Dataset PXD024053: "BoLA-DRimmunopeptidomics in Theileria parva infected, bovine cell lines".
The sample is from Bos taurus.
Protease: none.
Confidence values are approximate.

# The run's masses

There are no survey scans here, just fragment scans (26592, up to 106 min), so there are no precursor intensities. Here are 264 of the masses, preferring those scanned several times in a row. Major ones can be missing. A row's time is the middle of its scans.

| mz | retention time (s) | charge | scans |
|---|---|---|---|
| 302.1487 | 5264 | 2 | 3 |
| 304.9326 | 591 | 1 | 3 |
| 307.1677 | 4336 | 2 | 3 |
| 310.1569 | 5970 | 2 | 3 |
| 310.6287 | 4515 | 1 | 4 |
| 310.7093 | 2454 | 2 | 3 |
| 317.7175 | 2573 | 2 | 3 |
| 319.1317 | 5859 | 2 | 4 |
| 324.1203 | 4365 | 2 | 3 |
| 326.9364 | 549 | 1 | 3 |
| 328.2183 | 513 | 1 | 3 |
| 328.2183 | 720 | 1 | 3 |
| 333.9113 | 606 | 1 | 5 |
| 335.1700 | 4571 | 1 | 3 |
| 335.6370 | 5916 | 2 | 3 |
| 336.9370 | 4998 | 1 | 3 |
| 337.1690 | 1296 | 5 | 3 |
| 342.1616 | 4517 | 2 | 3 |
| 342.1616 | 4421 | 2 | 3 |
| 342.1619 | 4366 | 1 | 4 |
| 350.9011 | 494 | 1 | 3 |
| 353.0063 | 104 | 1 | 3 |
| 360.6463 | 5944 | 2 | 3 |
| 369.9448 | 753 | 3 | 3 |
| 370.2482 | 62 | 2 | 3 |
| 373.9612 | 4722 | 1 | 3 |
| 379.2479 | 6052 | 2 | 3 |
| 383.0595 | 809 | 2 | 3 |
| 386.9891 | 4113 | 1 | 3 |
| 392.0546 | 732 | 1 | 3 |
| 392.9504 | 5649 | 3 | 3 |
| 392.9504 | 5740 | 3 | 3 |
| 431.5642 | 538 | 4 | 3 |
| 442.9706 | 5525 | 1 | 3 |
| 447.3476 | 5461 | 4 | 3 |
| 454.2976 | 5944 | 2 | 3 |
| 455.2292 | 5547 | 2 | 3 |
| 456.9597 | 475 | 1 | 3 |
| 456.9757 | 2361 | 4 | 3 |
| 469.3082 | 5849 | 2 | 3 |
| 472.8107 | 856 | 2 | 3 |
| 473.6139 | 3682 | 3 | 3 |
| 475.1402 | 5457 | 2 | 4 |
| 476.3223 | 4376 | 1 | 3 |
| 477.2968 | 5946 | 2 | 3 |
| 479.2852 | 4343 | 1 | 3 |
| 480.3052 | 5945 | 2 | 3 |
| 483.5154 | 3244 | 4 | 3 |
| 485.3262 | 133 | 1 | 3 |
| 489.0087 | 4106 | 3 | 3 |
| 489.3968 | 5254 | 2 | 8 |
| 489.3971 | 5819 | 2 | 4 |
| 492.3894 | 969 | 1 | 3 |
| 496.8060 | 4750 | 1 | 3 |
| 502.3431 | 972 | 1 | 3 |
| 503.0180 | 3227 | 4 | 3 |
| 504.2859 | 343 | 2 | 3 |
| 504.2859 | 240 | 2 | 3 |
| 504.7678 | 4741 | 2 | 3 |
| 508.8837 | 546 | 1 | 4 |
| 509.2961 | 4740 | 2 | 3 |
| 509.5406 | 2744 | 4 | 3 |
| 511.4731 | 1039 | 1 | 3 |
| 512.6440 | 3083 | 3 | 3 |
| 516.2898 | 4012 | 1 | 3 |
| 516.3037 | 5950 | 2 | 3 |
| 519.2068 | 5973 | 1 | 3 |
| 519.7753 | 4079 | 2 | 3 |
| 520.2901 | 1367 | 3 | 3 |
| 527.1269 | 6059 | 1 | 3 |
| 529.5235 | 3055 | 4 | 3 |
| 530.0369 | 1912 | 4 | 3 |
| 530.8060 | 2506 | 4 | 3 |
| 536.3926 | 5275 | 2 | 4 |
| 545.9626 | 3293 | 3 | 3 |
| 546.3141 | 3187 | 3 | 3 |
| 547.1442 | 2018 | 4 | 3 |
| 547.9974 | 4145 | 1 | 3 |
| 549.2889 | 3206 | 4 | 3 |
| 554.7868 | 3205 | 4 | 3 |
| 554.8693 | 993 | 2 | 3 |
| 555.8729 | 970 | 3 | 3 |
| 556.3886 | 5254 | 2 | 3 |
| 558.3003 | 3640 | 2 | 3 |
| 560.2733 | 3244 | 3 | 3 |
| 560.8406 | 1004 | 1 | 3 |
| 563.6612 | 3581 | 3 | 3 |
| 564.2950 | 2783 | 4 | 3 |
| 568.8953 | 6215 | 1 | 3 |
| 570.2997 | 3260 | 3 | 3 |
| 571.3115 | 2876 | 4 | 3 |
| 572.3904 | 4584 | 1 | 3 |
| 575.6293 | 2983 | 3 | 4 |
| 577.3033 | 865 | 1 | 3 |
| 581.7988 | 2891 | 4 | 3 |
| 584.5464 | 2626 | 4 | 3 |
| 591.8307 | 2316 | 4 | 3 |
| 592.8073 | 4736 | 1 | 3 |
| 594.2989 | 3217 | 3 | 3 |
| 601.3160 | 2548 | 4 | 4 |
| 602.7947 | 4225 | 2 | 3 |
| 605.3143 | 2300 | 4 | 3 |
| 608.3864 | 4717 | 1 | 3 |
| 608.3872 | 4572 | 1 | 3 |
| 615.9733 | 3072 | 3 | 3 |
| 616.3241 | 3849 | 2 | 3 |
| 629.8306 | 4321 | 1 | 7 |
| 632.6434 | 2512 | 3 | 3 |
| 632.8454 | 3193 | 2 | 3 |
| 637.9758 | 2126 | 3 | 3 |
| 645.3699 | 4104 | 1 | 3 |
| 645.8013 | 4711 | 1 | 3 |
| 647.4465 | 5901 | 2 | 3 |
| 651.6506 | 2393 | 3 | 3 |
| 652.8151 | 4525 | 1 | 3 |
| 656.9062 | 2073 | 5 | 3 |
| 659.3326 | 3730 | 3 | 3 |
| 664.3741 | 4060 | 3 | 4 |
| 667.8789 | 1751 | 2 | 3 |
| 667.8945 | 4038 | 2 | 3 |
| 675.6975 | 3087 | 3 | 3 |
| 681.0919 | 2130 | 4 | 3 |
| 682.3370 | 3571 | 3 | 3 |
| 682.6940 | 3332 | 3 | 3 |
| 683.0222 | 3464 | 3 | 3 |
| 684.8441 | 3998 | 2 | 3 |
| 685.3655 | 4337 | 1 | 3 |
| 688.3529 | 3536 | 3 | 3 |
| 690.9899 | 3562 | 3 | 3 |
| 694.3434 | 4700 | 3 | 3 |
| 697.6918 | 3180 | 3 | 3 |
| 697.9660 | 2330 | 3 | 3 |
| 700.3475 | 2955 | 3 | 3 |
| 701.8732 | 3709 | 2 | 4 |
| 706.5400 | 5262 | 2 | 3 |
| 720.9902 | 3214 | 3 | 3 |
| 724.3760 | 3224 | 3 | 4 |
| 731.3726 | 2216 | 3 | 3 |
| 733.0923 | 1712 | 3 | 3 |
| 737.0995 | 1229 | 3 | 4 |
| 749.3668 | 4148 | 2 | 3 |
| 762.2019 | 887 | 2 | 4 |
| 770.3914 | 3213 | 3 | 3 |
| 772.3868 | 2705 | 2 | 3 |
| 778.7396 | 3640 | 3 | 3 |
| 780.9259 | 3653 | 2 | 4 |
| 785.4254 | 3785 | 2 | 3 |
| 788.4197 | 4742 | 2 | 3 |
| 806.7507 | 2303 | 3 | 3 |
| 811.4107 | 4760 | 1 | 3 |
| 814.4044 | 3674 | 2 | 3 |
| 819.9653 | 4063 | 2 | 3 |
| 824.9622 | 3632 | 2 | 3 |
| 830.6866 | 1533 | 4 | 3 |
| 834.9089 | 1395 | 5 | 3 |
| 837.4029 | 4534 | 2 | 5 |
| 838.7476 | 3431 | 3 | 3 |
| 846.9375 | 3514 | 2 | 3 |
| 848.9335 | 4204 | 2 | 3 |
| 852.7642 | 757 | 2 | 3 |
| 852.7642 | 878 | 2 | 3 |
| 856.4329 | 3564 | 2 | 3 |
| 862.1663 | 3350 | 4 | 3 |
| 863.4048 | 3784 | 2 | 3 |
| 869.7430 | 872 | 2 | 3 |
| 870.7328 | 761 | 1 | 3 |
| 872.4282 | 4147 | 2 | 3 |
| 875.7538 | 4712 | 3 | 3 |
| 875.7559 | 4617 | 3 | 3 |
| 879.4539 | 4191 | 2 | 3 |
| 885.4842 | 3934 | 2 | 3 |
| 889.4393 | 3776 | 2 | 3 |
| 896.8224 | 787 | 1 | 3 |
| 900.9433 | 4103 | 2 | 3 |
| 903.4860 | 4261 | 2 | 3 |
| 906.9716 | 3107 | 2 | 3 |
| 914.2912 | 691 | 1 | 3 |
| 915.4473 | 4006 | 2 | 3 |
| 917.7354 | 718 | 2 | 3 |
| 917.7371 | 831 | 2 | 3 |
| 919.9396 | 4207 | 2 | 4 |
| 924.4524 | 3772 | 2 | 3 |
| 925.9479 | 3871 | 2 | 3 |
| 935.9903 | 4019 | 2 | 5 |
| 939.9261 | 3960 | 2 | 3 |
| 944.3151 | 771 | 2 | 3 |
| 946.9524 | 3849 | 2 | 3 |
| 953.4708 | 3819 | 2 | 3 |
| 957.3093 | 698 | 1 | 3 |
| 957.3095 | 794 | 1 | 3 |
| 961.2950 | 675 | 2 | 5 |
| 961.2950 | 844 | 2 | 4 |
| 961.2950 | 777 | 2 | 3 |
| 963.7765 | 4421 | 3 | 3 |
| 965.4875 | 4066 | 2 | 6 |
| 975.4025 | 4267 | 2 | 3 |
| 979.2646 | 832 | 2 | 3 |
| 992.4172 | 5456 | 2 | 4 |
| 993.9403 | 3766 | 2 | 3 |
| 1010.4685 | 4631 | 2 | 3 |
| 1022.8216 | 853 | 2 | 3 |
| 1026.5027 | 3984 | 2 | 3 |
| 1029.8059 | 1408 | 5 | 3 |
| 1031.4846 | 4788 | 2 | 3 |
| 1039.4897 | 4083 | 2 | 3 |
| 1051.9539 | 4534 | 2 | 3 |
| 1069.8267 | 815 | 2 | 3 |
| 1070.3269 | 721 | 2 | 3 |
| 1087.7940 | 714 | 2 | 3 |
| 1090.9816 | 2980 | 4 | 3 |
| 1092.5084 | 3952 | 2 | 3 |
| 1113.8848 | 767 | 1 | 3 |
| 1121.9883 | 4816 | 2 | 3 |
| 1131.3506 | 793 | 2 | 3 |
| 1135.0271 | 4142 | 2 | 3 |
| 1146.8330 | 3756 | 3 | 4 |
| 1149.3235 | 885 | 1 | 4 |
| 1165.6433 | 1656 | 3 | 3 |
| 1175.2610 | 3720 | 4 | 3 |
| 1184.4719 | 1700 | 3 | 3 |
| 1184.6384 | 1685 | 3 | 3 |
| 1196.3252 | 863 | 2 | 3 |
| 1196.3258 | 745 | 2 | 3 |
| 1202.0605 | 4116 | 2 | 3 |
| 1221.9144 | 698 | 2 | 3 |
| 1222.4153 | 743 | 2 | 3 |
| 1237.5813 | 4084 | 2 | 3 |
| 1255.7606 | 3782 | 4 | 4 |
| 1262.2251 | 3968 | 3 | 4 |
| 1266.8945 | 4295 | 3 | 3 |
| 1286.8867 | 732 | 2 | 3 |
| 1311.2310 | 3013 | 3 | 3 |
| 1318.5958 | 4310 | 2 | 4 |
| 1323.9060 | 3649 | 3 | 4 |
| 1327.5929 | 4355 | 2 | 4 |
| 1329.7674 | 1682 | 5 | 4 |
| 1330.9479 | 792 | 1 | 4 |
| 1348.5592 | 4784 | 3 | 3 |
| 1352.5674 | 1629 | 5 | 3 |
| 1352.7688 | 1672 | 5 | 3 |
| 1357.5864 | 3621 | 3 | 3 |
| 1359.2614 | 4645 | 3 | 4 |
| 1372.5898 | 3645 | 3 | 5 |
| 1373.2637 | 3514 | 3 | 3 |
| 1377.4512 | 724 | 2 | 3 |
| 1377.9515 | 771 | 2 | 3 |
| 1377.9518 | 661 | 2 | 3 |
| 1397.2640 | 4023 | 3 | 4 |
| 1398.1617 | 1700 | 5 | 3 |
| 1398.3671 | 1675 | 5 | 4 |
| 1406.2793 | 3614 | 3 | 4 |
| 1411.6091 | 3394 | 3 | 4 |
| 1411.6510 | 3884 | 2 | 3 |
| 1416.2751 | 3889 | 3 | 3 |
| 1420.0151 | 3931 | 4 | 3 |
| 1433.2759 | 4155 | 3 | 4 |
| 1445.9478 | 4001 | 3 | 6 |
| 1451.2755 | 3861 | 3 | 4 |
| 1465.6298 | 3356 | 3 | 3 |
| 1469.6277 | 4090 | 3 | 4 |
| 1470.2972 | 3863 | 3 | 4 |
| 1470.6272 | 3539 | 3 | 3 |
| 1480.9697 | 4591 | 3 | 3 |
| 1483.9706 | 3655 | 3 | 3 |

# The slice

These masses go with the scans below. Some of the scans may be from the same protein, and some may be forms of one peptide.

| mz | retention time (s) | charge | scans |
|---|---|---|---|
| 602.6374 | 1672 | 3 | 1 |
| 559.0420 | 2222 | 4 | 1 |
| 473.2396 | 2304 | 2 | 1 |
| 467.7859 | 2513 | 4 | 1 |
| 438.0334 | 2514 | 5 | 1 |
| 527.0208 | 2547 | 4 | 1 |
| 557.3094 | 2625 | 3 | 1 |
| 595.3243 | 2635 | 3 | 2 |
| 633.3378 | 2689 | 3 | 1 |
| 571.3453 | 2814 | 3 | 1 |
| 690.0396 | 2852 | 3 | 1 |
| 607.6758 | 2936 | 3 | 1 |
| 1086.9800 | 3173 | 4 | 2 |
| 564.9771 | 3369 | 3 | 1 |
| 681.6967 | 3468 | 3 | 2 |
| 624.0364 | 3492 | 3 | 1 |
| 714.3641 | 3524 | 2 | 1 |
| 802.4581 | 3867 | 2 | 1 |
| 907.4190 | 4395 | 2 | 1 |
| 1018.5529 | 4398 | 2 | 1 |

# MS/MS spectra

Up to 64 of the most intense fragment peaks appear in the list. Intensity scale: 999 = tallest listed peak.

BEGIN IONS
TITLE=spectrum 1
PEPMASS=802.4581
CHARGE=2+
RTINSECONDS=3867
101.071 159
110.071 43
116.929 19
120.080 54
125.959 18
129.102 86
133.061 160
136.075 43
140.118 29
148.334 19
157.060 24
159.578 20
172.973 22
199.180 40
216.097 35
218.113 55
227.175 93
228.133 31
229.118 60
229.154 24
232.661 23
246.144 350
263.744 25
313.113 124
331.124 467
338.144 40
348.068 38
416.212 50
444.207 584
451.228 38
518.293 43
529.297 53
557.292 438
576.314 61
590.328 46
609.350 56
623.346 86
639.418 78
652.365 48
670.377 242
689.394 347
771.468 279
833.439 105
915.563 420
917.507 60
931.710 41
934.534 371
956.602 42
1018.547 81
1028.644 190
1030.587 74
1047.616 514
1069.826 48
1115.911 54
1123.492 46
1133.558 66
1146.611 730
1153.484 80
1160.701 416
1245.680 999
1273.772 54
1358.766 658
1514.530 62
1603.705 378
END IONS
Peak labels:
133.061: y1 +N
246.144: y2 +I
771.468: y7
934.534: y8 +Y
1047.616: y9 +I
1160.701: y10 +I
1273.772: y11 +I
331.124: b3 +DSQ
444.207: b4 +I
557.292: b5 +I
670.377: b6 +I
833.439: b7 +Y
1018.547: b9 +GK
1146.611: b10 +Q
1245.680: b11 +V
623.346: b11^2+
1358.766: b12 +I
228.133: y2-H2O
229.118: y2-NH3
917.507: y8-NH3
1030.587: y9-NH3
313.113: b3-H2O
652.365: b6-H2O
416.212: a4
529.297: a5
199.180: int(II-CO)
216.097: int(SQ)
227.175: int(II)
101.071: imm Q
136.075: imm Y
What it could be:
1. DSQIIIYGKQVIIN - 99%

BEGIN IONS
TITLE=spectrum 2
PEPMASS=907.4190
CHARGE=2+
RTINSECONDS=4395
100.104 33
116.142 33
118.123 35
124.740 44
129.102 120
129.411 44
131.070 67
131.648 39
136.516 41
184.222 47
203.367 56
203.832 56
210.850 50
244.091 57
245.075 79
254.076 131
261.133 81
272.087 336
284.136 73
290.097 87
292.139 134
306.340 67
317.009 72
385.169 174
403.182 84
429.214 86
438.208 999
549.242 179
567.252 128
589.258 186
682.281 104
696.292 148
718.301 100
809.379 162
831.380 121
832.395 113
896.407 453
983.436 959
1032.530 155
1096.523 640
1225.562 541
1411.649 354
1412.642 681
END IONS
Peak labels:
284.136: y2 +HQ
438.208: y4 +PG
567.252: y5 +E
696.292: y6 +E
809.379: y7 +L
896.407: y8 +S
983.436: y9 +S
1096.523: y10 +L
1225.562: y11 +E
1411.649: y12 +W
290.097: b3 +DSS
403.182: b4 +I
589.258: b5 +W
718.301: b6 +E
831.380: b7 +L
549.242: y5-H2O
272.087: b3-H2O
385.169: b4-H2O
292.139: int(PGH)
429.214: int(IWE)
What it could be:
1. DSSIWELSSLEEPGHQ - 99%

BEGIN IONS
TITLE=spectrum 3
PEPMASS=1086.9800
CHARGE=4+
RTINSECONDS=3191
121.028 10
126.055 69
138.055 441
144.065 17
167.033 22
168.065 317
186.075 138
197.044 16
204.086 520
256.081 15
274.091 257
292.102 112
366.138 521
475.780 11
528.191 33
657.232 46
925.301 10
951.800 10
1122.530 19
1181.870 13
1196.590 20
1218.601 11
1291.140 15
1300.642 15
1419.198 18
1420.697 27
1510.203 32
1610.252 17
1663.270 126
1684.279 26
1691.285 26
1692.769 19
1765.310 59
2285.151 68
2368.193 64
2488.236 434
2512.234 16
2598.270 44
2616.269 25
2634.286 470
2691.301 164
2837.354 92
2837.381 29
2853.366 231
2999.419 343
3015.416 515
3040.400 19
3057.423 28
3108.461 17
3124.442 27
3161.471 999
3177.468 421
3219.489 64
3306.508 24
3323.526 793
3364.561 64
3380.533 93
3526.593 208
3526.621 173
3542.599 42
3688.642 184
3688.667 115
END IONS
Peak labels: nothing assigned
What it could be: no peptide assigned

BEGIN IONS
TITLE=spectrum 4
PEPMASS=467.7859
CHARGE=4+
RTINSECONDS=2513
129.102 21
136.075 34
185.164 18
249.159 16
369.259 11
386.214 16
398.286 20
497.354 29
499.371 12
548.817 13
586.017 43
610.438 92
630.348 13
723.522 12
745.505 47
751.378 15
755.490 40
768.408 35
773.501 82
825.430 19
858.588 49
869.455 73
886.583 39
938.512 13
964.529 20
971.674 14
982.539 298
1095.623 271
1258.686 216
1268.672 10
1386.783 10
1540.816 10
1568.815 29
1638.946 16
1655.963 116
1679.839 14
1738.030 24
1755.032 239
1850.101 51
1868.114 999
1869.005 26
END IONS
Peak labels:
386.214: y3 +PNR
768.408: y6 +PRE
869.455: y7 +T
982.539: y8 +L
1095.623: y9 +L
1258.686: y10 +Y
1386.783: y11 +K
1655.963: y13 +RL
1755.032: y14 +V
369.259: b3 +LVR
610.438: b5 +LK
773.501: b6 +Y
886.583: b7 +L
751.378: y6-NH3
964.529: y8-H2O
1638.946: y13-NH3
755.490: b6-H2O
185.164: a2
745.505: a6
858.588: a7
1868.114: p
398.286: int(RLK)
497.354: int(VRLK)
136.075: imm Y
What it could be:
1. LVRLKYLLTPREPNR - 99%

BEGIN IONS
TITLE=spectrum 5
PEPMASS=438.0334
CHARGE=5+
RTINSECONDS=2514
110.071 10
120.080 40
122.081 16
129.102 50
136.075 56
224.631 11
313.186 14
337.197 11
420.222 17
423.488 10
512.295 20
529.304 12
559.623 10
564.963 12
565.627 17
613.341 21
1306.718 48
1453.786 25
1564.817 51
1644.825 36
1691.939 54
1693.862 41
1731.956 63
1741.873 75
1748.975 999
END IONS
Peak labels:
512.295: y4
613.341: y5 +T
1306.718: y11
1453.786: y12 +F
313.186: b3 +KSP
1564.817: y13-H2O
1693.862: y14-NH3
110.071: imm H
120.080: imm F
136.075: imm Y
What it could be:
1. KSPYQEFTDHLVKTHTRV - 90%

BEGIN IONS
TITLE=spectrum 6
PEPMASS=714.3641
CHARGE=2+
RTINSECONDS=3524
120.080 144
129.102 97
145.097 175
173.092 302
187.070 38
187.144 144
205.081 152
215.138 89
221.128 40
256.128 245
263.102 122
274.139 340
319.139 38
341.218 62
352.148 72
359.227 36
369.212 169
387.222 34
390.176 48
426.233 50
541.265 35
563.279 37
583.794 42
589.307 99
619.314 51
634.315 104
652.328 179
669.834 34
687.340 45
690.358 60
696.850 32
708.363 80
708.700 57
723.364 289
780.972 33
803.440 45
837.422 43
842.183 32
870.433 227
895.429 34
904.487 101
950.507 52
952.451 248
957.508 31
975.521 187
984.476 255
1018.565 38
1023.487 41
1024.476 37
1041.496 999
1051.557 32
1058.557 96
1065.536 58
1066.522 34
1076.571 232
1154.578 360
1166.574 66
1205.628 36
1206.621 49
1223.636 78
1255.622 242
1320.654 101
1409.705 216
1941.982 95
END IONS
Peak labels:
205.081: y2 +DA
352.148: y3 +F
652.328: y6 +KAT
723.364: y7 +A
870.433: y8 +F
984.476: y9 +N
1041.496: y10 +G
1154.578: y11 +L
1255.622: y12 +T
173.092: b2 +TA
274.139: b3 +T
387.222: b4 +L
904.487: b9
975.521: b10 +A
1076.571: b11 +T
1223.636: b12 +F
669.834: b13^2+ +D
187.070: y2-H2O
634.315: y6-H2O
1023.487: y10-H2O
1024.476: y10-NH3
619.314: y12-H2O^2+
256.128: b3-H2O
369.212: b4-H2O
426.233: b5-H2O
541.265: b6-NH3
687.340: b7-H2O
957.508: b10-H2O
1058.557: b11-H2O
1205.628: b12-H2O
1206.621: b12-NH3
1320.654: b13-H2O
145.097: a2
359.227: a4
187.144: int(TL-CO)
215.138: int(TL)
263.102: int(FD)
319.139: int(GNF)
390.176: int(GNFA)
120.080: imm F
What it could be:
1. TATLGNFAKATFDA - 99%

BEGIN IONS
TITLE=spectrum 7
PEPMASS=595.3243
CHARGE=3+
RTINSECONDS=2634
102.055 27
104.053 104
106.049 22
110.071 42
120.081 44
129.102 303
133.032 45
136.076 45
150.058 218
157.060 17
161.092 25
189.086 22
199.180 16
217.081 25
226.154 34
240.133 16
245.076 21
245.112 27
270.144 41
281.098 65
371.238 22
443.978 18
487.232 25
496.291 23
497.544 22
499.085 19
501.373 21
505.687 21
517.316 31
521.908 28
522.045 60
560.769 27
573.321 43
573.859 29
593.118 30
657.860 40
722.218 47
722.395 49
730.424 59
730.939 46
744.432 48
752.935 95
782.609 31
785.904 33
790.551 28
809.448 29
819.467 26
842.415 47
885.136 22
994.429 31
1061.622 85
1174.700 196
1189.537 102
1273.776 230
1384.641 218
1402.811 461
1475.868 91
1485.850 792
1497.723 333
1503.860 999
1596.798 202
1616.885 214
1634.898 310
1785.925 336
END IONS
Peak labels:
150.058: y1 +M
281.098: y2 +M
1061.622: b9
1174.700: b10 +I
1273.776: b11 +V
1402.811: b12 +E
1503.860: b13 +T
1634.898: b14 +M
1485.850: b13-H2O
1616.885: b14-H2O
809.448: b14-NH3^2+
1475.868: a13
226.154: int(KP)
371.238: int(TLR)
102.055: imm E
104.053: imm M
110.071: imm H
What it could be:
1. NTLRKPTHIIVETMM - 90%

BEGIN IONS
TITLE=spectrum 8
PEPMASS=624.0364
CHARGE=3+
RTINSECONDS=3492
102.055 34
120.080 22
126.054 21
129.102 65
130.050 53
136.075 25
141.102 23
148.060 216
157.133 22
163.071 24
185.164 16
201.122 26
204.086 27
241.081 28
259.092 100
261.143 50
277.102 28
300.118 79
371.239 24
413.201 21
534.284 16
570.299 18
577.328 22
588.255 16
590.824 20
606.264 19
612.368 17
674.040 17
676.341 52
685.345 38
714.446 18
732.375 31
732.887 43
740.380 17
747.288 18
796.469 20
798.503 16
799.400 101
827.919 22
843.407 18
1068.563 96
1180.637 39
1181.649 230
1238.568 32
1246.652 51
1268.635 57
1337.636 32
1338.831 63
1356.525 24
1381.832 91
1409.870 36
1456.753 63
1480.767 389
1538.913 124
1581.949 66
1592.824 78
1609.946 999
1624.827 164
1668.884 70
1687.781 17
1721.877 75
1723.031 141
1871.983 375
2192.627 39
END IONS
Peak labels:
148.060: y1 +E
261.143: y2 +I
798.503: b7
1338.831: b12
1409.870: b13 +A
1538.913: b14 +E
1609.946: b15 +A
1723.031: b16 +I
130.050: y1-H2O
796.469: b15-H2O^2+
201.122: a2
1581.949: a15
102.055: imm E
What it could be:
1. LDKKTVLAEKIVAEAIE - 90%

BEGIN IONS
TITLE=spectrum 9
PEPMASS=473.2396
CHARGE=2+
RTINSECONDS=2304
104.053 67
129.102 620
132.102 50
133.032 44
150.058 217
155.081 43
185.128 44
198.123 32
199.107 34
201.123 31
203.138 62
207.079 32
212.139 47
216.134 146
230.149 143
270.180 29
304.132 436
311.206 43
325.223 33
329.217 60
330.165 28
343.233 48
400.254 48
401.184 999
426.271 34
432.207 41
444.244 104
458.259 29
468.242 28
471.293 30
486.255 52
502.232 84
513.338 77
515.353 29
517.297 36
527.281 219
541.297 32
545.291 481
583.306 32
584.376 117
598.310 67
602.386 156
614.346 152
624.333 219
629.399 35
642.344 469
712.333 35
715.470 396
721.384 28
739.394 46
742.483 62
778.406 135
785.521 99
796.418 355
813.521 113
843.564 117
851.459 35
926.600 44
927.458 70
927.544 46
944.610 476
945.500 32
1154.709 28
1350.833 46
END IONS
Peak labels:
150.058: y1 +M
207.079: y2 +G
304.132: y3 +P
401.184: y4 +P
502.232: y5 +T
216.134: b2 +SK
329.217: b3 +I
444.244: b4 +D
545.291: b5 +T
642.344: b6 +P
739.394: b7 +P
796.418: b8 +G
712.333: y7-H2O
198.123: b2-H2O
199.107: b2-NH3
311.206: b3-H2O
527.281: b5-H2O
624.333: b6-H2O
721.384: b7-H2O
778.406: b8-H2O
517.297: a5
614.346: a6
155.081: int(PG)
330.165: int(IDT)
458.259: int(KIDT)
104.053: imm M
What it could be:
1. SKIDTPPGM - 98%

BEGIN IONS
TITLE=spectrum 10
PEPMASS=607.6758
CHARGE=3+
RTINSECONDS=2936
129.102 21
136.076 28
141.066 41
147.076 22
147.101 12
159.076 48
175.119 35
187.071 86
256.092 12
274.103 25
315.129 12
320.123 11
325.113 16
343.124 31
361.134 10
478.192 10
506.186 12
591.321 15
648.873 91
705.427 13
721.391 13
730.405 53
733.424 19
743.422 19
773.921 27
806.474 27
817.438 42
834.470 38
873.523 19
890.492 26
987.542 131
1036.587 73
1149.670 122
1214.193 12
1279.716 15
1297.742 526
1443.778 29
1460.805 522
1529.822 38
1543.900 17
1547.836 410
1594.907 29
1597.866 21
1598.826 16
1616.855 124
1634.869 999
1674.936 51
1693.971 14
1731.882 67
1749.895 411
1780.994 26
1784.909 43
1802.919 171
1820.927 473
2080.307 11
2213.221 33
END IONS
Peak labels:
147.076: y1 +Q
743.422: y6
890.492: y7 +F
987.542: y8 +P
733.424: b6
834.470: b7 +T
1543.900: b13
1674.936: b14 +M
817.438: b7-NH3
705.427: a6
806.474: a7
136.076: imm Y
What it could be:
1. KAKEYITPFIRPVMQ - 90%
Likely also present: ADSSYFLYSKLRVDR (3+), giving y1 175.119, b2 187.071, b3 274.103, b4 361.134, y7 873.523, y8 1036.587, y9 1149.670

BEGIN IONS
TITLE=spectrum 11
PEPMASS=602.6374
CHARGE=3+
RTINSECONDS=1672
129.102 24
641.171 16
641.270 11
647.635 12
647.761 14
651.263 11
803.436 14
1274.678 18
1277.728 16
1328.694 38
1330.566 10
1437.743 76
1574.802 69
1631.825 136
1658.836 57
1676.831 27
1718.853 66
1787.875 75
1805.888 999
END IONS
Peak labels:
803.436: y6
1274.678: y10
1437.743: y11 +Y
1574.802: y12 +H
1631.825: y13 +G
1718.853: y14 +S
1658.836: b14
1805.888: p
What it could be:
1. SSGHYVSWVKRKQDE - 99%

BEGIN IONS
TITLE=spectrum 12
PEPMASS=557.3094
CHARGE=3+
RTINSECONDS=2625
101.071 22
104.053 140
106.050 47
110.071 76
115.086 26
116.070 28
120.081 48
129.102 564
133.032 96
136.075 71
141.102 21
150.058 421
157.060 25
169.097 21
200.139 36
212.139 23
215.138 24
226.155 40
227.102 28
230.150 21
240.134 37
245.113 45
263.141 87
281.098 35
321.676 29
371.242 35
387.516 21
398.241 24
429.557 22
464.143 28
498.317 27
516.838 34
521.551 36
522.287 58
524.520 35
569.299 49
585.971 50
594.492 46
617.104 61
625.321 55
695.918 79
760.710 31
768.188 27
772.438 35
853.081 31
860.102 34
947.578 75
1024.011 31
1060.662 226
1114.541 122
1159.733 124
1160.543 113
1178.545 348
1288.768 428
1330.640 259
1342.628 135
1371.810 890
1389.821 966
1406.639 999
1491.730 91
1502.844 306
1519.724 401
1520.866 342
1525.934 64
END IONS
Against scan 7, the neutral mass is about 114.04 Da lighter. Recurring here: scan 7's y1 and y2. Moved by the same mass: that scan's b9 to 947.578 (b8 here), b10 to 1060.662 (b9 here), b11 to 1159.733 (b10 here), b12 to 1288.768 (b11 here), b13 to 1389.821 (b12 here).
Peak labels:
150.058: y1 +M
281.098: y2 +M
215.138: b2 +TL
371.242: b3 +R
947.578: b8
1060.662: b9 +I
1159.733: b10 +V
1288.768: b11 +E
1389.821: b12 +T
1520.866: b13 +M
1371.810: b12-H2O
1502.844: b13-H2O
226.155: int(KP)
104.053: imm M
110.071: imm H
What it could be:
1. TLRKPTHIIVETMM - 99%

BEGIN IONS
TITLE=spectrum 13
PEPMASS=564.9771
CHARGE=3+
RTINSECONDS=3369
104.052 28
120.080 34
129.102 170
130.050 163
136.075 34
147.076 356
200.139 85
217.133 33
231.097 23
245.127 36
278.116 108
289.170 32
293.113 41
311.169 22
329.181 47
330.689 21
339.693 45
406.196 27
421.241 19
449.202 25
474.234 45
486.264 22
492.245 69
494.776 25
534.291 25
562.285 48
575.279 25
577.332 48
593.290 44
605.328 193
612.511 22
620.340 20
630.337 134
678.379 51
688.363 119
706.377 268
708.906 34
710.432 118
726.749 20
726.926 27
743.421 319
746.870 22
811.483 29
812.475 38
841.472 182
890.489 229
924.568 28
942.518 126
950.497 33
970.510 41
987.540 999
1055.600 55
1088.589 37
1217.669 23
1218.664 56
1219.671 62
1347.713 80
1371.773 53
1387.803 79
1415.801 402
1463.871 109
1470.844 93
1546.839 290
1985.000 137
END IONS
Compared with scan 10, the neutral mass is about 128.10 Da lighter. Shared peaks include that scan's y1, y6, y7 and y8. Shifted by that mass: that scan's b6 to 605.328 (b5 here), b7 to 706.377 (b6 here), b13 to 1415.801 (b12 here), b14 to 1546.839 (b13 here).
Peak labels:
147.076: y1 +Q
278.116: y2 +M
474.234: y4 +PV
630.337: y5 +R
743.421: y6 +I
890.489: y7 +F
987.540: y8 +P
1088.589: y9 +T
200.139: b2 +AK
329.181: b3 +E
492.245: b4 +Y
605.328: b5 +I
706.377: b6 +T
950.497: b8 +PF
1219.671: b10 +IR
1415.801: b12 +PV
1546.839: b13 +M
130.050: y1-NH3
970.510: y8-NH3
1347.713: y11-NH3
311.169: b3-H2O
688.363: b6-H2O
577.332: a5
678.379: a6
1387.803: a12
217.133: int(PF-CO)
245.127: int(PF)
293.113: int(EY)
406.196: int(EYI)
534.291: int(KEYI)
710.432: int(PFIRPV)
104.052: imm M
120.080: imm F
136.075: imm Y
What it could be:
1. AKEYITPFIRPVMQ - 99%

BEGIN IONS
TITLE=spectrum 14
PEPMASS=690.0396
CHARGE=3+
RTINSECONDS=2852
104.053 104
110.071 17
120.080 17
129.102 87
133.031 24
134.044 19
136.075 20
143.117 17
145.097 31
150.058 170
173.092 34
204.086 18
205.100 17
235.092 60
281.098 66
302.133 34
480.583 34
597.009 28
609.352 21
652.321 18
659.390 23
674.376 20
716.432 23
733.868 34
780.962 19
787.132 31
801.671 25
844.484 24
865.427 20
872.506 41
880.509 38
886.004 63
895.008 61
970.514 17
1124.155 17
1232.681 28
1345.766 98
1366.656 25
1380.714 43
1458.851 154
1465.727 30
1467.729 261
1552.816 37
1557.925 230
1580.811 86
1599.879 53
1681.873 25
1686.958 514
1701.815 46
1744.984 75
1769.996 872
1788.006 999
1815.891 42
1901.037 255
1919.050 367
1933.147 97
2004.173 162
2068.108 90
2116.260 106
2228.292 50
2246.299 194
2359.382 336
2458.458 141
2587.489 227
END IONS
Compared with scan 7, this peptide measures about 284.15 Da heavier. The peaks in common include that scan's y1 and y2. Shifted by that mass: scan 7's b9 to 1345.766 (b12 here), b10 to 1458.851 (b13 here), b11 to 1557.925 (b14 here), b12 to 1686.958 (b15 here), b13 to 1788.006 (b16 here).
Peak labels:
150.058: y1 +M
281.098: y2 +M
1232.681: b11
1345.766: b12 +I
1458.851: b13 +I
1557.925: b14 +V
1686.958: b15 +E
1788.006: b16 +T
1919.050: b17 +M
1769.996: b16-H2O
1901.037: b17-H2O
143.117: a2
2068.108: p
104.053: imm M
110.071: imm H
What it could be:
1. AVNNTLRKPTHIIVETMM - 90%

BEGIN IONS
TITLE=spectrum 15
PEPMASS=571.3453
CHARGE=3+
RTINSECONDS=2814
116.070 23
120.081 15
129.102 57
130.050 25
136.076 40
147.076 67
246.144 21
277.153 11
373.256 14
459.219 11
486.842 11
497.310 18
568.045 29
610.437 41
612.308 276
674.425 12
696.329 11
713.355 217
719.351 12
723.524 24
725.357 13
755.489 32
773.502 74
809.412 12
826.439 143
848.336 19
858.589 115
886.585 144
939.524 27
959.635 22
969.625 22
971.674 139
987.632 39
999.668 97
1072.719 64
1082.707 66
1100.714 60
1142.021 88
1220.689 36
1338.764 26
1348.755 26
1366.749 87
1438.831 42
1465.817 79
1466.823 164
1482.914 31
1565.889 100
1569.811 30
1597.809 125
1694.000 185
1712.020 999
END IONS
Relative to scan 4, this peptide measures about 156.10 Da lighter. Recurring here: that scan's b5, b6 and b7. Moved by the same mass: scan 4's y6 to 612.308 (y5 here), y7 to 713.355 (y6 here), y8 to 826.439 (y7 here), y9 to 939.524 (y8 here).
Peak labels:
612.308: y5
713.355: y6 +T
826.439: y7 +L
939.524: y8 +L
610.437: b5
773.502: b6 +Y
886.585: b7 +L
999.668: b8 +L
1100.714: b9 +T
1482.914: b12 +PRE
696.329: y6-NH3
809.412: y7-NH3
755.489: b6-H2O
1082.707: b9-H2O
858.589: a7
971.674: a8
1072.719: a9
1712.020: p
136.076: imm Y
What it could be:
1. LVRLKYLLTPREPN - 90%

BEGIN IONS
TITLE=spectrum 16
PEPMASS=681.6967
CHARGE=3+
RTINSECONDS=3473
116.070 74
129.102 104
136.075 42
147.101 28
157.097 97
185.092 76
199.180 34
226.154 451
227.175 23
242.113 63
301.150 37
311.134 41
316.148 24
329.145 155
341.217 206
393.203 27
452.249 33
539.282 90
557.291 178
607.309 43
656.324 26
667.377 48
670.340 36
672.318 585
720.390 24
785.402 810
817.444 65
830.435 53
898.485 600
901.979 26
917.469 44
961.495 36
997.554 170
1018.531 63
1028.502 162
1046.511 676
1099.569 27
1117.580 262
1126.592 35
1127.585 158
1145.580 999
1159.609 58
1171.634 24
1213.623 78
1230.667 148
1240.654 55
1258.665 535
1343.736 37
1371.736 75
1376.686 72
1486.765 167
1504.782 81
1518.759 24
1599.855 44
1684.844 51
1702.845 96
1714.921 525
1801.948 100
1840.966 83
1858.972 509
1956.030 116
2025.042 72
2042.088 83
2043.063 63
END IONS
Peak labels:
116.070: y1 +P
341.217: y3 +PK
557.291: y5 +SE
672.318: y6 +D
785.402: y7 +L
393.203: y7^2+
898.485: y8 +L
997.554: y9 +V
1126.592: y10 +E
1213.623: y11 +S
1376.686: y12 +Y
1504.782: y13 +K
1714.921: y15 +PI
1801.948: y16 +S
1858.972: y17 +G
1956.030: y18 +P
185.092: b2 +SP
242.113: b3 +G
329.145: b4 +S
539.282: b6 +PI
667.377: b7 +K
830.435: b8 +Y
917.469: b9 +S
1046.511: b10 +E
1145.580: b11 +V
1258.665: b12 +L
1371.736: b13 +L
1486.765: b14 +D
1702.845: b16 +SE
226.154: y2-H2O
452.249: y4-H2O
1599.855: y14-H2O
1840.966: y17-H2O
311.134: b4-H2O
1028.502: b10-H2O
1240.654: b12-H2O
1684.844: b16-H2O
157.097: a2
301.150: a4
1117.580: a11
1230.667: a12
2043.063: p
199.180: int(LL-CO)
227.175: int(LL)
316.148: int(SEV)
136.075: imm Y
What it could be:
1. SPGSPIKYSEVLLDSEPKP - 99%

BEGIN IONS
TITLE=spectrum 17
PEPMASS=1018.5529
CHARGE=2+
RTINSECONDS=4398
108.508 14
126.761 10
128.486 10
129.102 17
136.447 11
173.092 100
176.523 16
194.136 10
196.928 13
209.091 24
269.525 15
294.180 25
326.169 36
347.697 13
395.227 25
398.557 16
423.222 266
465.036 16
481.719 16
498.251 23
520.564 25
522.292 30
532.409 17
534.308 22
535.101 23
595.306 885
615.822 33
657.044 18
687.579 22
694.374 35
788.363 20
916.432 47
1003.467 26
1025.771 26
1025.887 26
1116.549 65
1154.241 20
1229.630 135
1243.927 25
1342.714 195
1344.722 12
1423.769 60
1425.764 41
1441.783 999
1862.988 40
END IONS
Peak labels:
173.092: y2 +PG
498.251: y5 +PVE
595.306: y6 +P
694.374: y7 +V
916.432: b8
1003.467: b9 +S
1116.549: b10 +I
1229.630: b11 +L
1342.714: b12 +I
1441.783: b13 +V
1423.769: b13-H2O
294.180: int(VPP)
326.169: int(PVE)
423.222: int(PPVE)
What it could be:
1. KTDSDQQISILIVPPVEPG - 90%

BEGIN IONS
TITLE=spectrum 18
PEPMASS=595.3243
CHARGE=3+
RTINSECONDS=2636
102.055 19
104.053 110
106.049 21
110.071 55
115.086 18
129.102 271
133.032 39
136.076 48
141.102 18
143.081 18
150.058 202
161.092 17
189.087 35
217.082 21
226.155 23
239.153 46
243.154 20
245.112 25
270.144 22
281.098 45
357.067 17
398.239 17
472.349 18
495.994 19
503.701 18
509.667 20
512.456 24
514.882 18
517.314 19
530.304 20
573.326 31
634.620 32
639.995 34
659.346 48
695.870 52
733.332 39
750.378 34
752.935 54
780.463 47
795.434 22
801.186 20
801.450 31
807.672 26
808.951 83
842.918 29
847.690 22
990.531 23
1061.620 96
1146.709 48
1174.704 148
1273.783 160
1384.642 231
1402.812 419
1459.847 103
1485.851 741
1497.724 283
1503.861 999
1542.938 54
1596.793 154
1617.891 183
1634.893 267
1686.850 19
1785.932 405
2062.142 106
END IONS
The same precursor as scan 7 and at about the same time. The peaks in common include that scan's b9, b10, b11, b12, b13, b14, y1 and y2.
Peak labels:
150.058: y1 +M
281.098: y2 +M
1061.620: b9
1174.704: b10 +I
1273.783: b11 +V
1402.812: b12 +E
1503.861: b13 +T
1634.893: b14 +M
1485.851: b13-H2O
808.951: b14-H2O^2+
1146.709: a10
226.155: int(KP)
102.055: imm E
104.053: imm M
110.071: imm H
What it could be:
1. NTLRKPTHIIVETMM - 90%

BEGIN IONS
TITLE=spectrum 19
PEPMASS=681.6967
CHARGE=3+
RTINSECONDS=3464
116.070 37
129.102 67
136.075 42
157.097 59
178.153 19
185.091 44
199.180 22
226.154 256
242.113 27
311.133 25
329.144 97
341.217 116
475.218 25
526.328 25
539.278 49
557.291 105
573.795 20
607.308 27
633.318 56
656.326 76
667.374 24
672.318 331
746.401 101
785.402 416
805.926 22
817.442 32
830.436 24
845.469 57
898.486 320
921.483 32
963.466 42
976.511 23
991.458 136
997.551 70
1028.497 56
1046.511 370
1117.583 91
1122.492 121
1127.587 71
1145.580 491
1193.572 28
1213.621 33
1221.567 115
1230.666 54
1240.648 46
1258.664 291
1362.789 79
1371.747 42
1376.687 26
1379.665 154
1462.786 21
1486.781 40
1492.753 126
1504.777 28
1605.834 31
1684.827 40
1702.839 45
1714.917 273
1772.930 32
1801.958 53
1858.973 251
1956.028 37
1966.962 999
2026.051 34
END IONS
The same precursor as scan 16 and at about the same time. Recurring here: scan 16's y9, y11, y12, y13, y15, y16, y17 and y18.
Peak labels:
116.070: y1 +P
341.217: y3 +PK
557.291: y5 +SE
672.318: y6 +D
785.402: y7 +L
898.486: y8 +L
997.551: y9 +V
1213.621: y11 +SE
1376.687: y12 +Y
1504.777: y13 +K
1714.917: y15 +PI
1801.958: y16 +S
1858.973: y17 +G
1956.028: y18 +P
185.091: b2 +SP
242.113: b3 +G
329.144: b4 +S
539.278: b6 +PI
667.374: b7 +K
830.436: b8 +Y
1046.511: b10 +SE
1145.580: b11 +V
1258.664: b12 +L
1371.747: b13 +L
1486.781: b14 +D
1702.839: b16 +SE
226.154: y2-H2O
921.483: y17-NH3^2+
311.133: b4-H2O
1028.497: b10-H2O
1240.648: b12-H2O
1684.827: b16-H2O
157.097: a2
1117.583: a11
1230.666: a12
136.075: imm Y
What it could be:
1. SPGSPIKYSEVLLDSEPKP - 99%

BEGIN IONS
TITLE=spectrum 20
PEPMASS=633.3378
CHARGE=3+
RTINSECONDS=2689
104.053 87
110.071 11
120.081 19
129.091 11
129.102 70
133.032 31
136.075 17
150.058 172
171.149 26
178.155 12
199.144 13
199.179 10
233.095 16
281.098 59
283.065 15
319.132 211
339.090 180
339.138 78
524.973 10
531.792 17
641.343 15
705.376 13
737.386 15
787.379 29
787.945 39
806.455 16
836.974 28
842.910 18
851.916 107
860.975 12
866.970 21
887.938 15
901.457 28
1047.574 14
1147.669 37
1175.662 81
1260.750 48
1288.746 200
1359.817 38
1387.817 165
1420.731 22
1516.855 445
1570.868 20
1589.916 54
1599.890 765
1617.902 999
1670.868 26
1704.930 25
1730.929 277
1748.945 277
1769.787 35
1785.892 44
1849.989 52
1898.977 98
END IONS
Relative to scan 7, the neutral mass is about 114.04 Da heavier. Recurring here: scan 7's y1 and y2. Shifted by that mass: that scan's b9 to 1175.662 (b10 here), b10 to 1288.746 (b11 here), b11 to 1387.817 (b12 here), b12 to 1516.855 (b13 here), b13 to 1617.902 (b14 here).
Peak labels:
150.058: y1 +M
281.098: y2 +M
531.792: b9^2+
1175.662: b10 +I
1288.746: b11 +I
1387.817: b12 +V
1516.855: b13 +E
1617.902: b14 +T
1748.945: b15 +M
641.343: y11-H2O^2+
806.455: b7-H2O
1599.890: b14-H2O
1730.929: b15-H2O
1147.669: a10
1260.750: a11
1359.817: a12
1589.916: a14
233.095: int(TM)
104.053: imm M
110.071: imm H
What it could be:
1. NNTLRKPTHIIVETMM - 90%

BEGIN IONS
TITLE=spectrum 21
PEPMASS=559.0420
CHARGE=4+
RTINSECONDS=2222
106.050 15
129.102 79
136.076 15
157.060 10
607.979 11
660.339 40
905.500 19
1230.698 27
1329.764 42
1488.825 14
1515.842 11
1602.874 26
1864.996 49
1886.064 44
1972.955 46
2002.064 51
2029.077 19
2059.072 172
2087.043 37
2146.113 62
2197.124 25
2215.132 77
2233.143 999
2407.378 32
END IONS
Against scan 11, this peptide measures about 427.25 Da heavier. Shifted by that mass: that scan's y6 to 1230.698 (y9 here), y11 to 1864.996 (y14 here), y12 to 2002.064 (y15 here), y13 to 2059.072 (y16 here), y14 to 2146.113 (y17 here).
Peak labels:
1230.698: y9
1329.764: y10 +V
1515.842: y11 +W
1602.874: y12 +S
1864.996: y14 +YV
2002.064: y15 +H
2059.072: y16 +G
2146.113: y17 +S
2087.043: b17
129.102: y1-H2O
157.060: b2-H2O
2233.143: p
136.076: imm Y
What it could be:
1. SSGHYVSWVKRKQDEWIK - 99%

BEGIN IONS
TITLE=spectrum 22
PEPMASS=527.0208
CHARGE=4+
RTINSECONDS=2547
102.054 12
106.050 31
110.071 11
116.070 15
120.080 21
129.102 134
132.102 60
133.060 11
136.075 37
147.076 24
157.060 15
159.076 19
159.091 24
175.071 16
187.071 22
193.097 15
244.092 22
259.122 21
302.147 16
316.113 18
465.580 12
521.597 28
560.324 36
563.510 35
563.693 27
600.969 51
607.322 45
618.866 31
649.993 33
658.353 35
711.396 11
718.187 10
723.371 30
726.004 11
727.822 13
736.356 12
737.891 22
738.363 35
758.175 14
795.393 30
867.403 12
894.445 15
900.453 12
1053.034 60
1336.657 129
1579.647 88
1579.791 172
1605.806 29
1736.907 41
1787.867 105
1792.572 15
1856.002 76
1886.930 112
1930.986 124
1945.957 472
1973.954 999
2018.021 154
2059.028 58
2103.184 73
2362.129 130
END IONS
Relative to scan 21, the neutral mass is about 128.08 Da lighter. Shifted by that mass: scan 21's y14 to 1736.907 (y13 here), y16 to 1930.986 (y15 here), y17 to 2018.021 (y16 here).
Peak labels:
132.102: y1 +I
737.891: y11^2+
1736.907: y13 +YV
1930.986: y15 +GH
2018.021: y16 +S
175.071: b2 +SS
1787.867: b15
894.445: b15^2+
1973.954: b16 +W
157.060: b2-H2O
147.076: a2
1945.957: a16
1053.034: p^2+
244.092: int(QD)
102.054: imm E
110.071: imm H
136.075: imm Y
159.091: imm W
What it could be:
1. SSGHYVSWVKRKQDEWI - 90%

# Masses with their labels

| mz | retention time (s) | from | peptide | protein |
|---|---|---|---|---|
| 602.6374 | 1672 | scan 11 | SSGHYVSWVKRKQDE | USP14 |
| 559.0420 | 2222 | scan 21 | SSGHYVSWVKRKQDEWIK | USP14 |
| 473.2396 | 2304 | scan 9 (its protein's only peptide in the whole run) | SKIDTPPGM | SKIL (rests on one peptide) |
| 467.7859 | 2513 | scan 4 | LVRLKYLLTPREPNR | SLC6A6 |
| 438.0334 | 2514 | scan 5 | KSPYQEFTDHLVKTHTRV | RPS2 |
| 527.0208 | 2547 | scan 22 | SSGHYVSWVKRKQDEWI | USP14 |
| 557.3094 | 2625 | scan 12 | TLRKPTHIIVETMM | SLC6A6 |
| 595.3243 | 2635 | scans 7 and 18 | NTLRKPTHIIVETMM | SLC6A6 |
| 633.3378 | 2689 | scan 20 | NNTLRKPTHIIVETMM | SLC6A6 |
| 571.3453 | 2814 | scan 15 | LVRLKYLLTPREPN | SLC6A6 |
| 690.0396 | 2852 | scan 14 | AVNNTLRKPTHIIVETMM | SLC6A6 |
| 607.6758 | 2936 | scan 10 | KAKEYITPFIRPVMQ | IPO7 |
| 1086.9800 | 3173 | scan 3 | unlabelled | - |
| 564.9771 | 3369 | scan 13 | AKEYITPFIRPVMQ | IPO7 |
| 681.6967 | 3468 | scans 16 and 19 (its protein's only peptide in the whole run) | SPGSPIKYSEVLLDSEPKP | SIT1 (rests on one peptide) |
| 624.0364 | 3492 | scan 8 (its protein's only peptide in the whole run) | LDKKTVLAEKIVAEAIE | AKAP11 (rests on one peptide) |
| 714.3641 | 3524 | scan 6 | TATLGNFAKATFDA | RPS2 |
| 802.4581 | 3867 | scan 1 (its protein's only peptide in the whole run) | DSQIIIYGKQVIIN | SACM1L (rests on one peptide) |
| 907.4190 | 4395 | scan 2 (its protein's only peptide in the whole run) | DSSIWELSSLEEPGHQ | MFSD14B (rests on one peptide) |
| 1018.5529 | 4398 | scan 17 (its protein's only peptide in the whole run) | KTDSDQQISILIVPPVEPG | CHML (rests on one peptide) |

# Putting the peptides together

- Scans 4, 7, 12, 14, 15, 18 and 20: 6 peptides of Sodium- and chloride-dependent taurine transporter (SLC6A6, Q9MZ34). These scans cover residues 573-587 and 603-620 of its 620 residues.
- Scans 5 and 6: 2 peptides of Small ribosomal subunit protein uS5 (RPS2, O18789). These scans cover residues 230-243 and 263-280 of its 293 residues.
- Scans 10 and 13: 2 peptides of Importin 7 (IPO7, E1BGE5). These scans cover residues 530-544 of its 1038 residues.
- Scans 11, 21 and 22: 3 peptides of Ubiquitin carboxyl-terminal hydrolase 14 (USP14, Q0IIF7). These scans cover residues 432-449 of its 494 residues.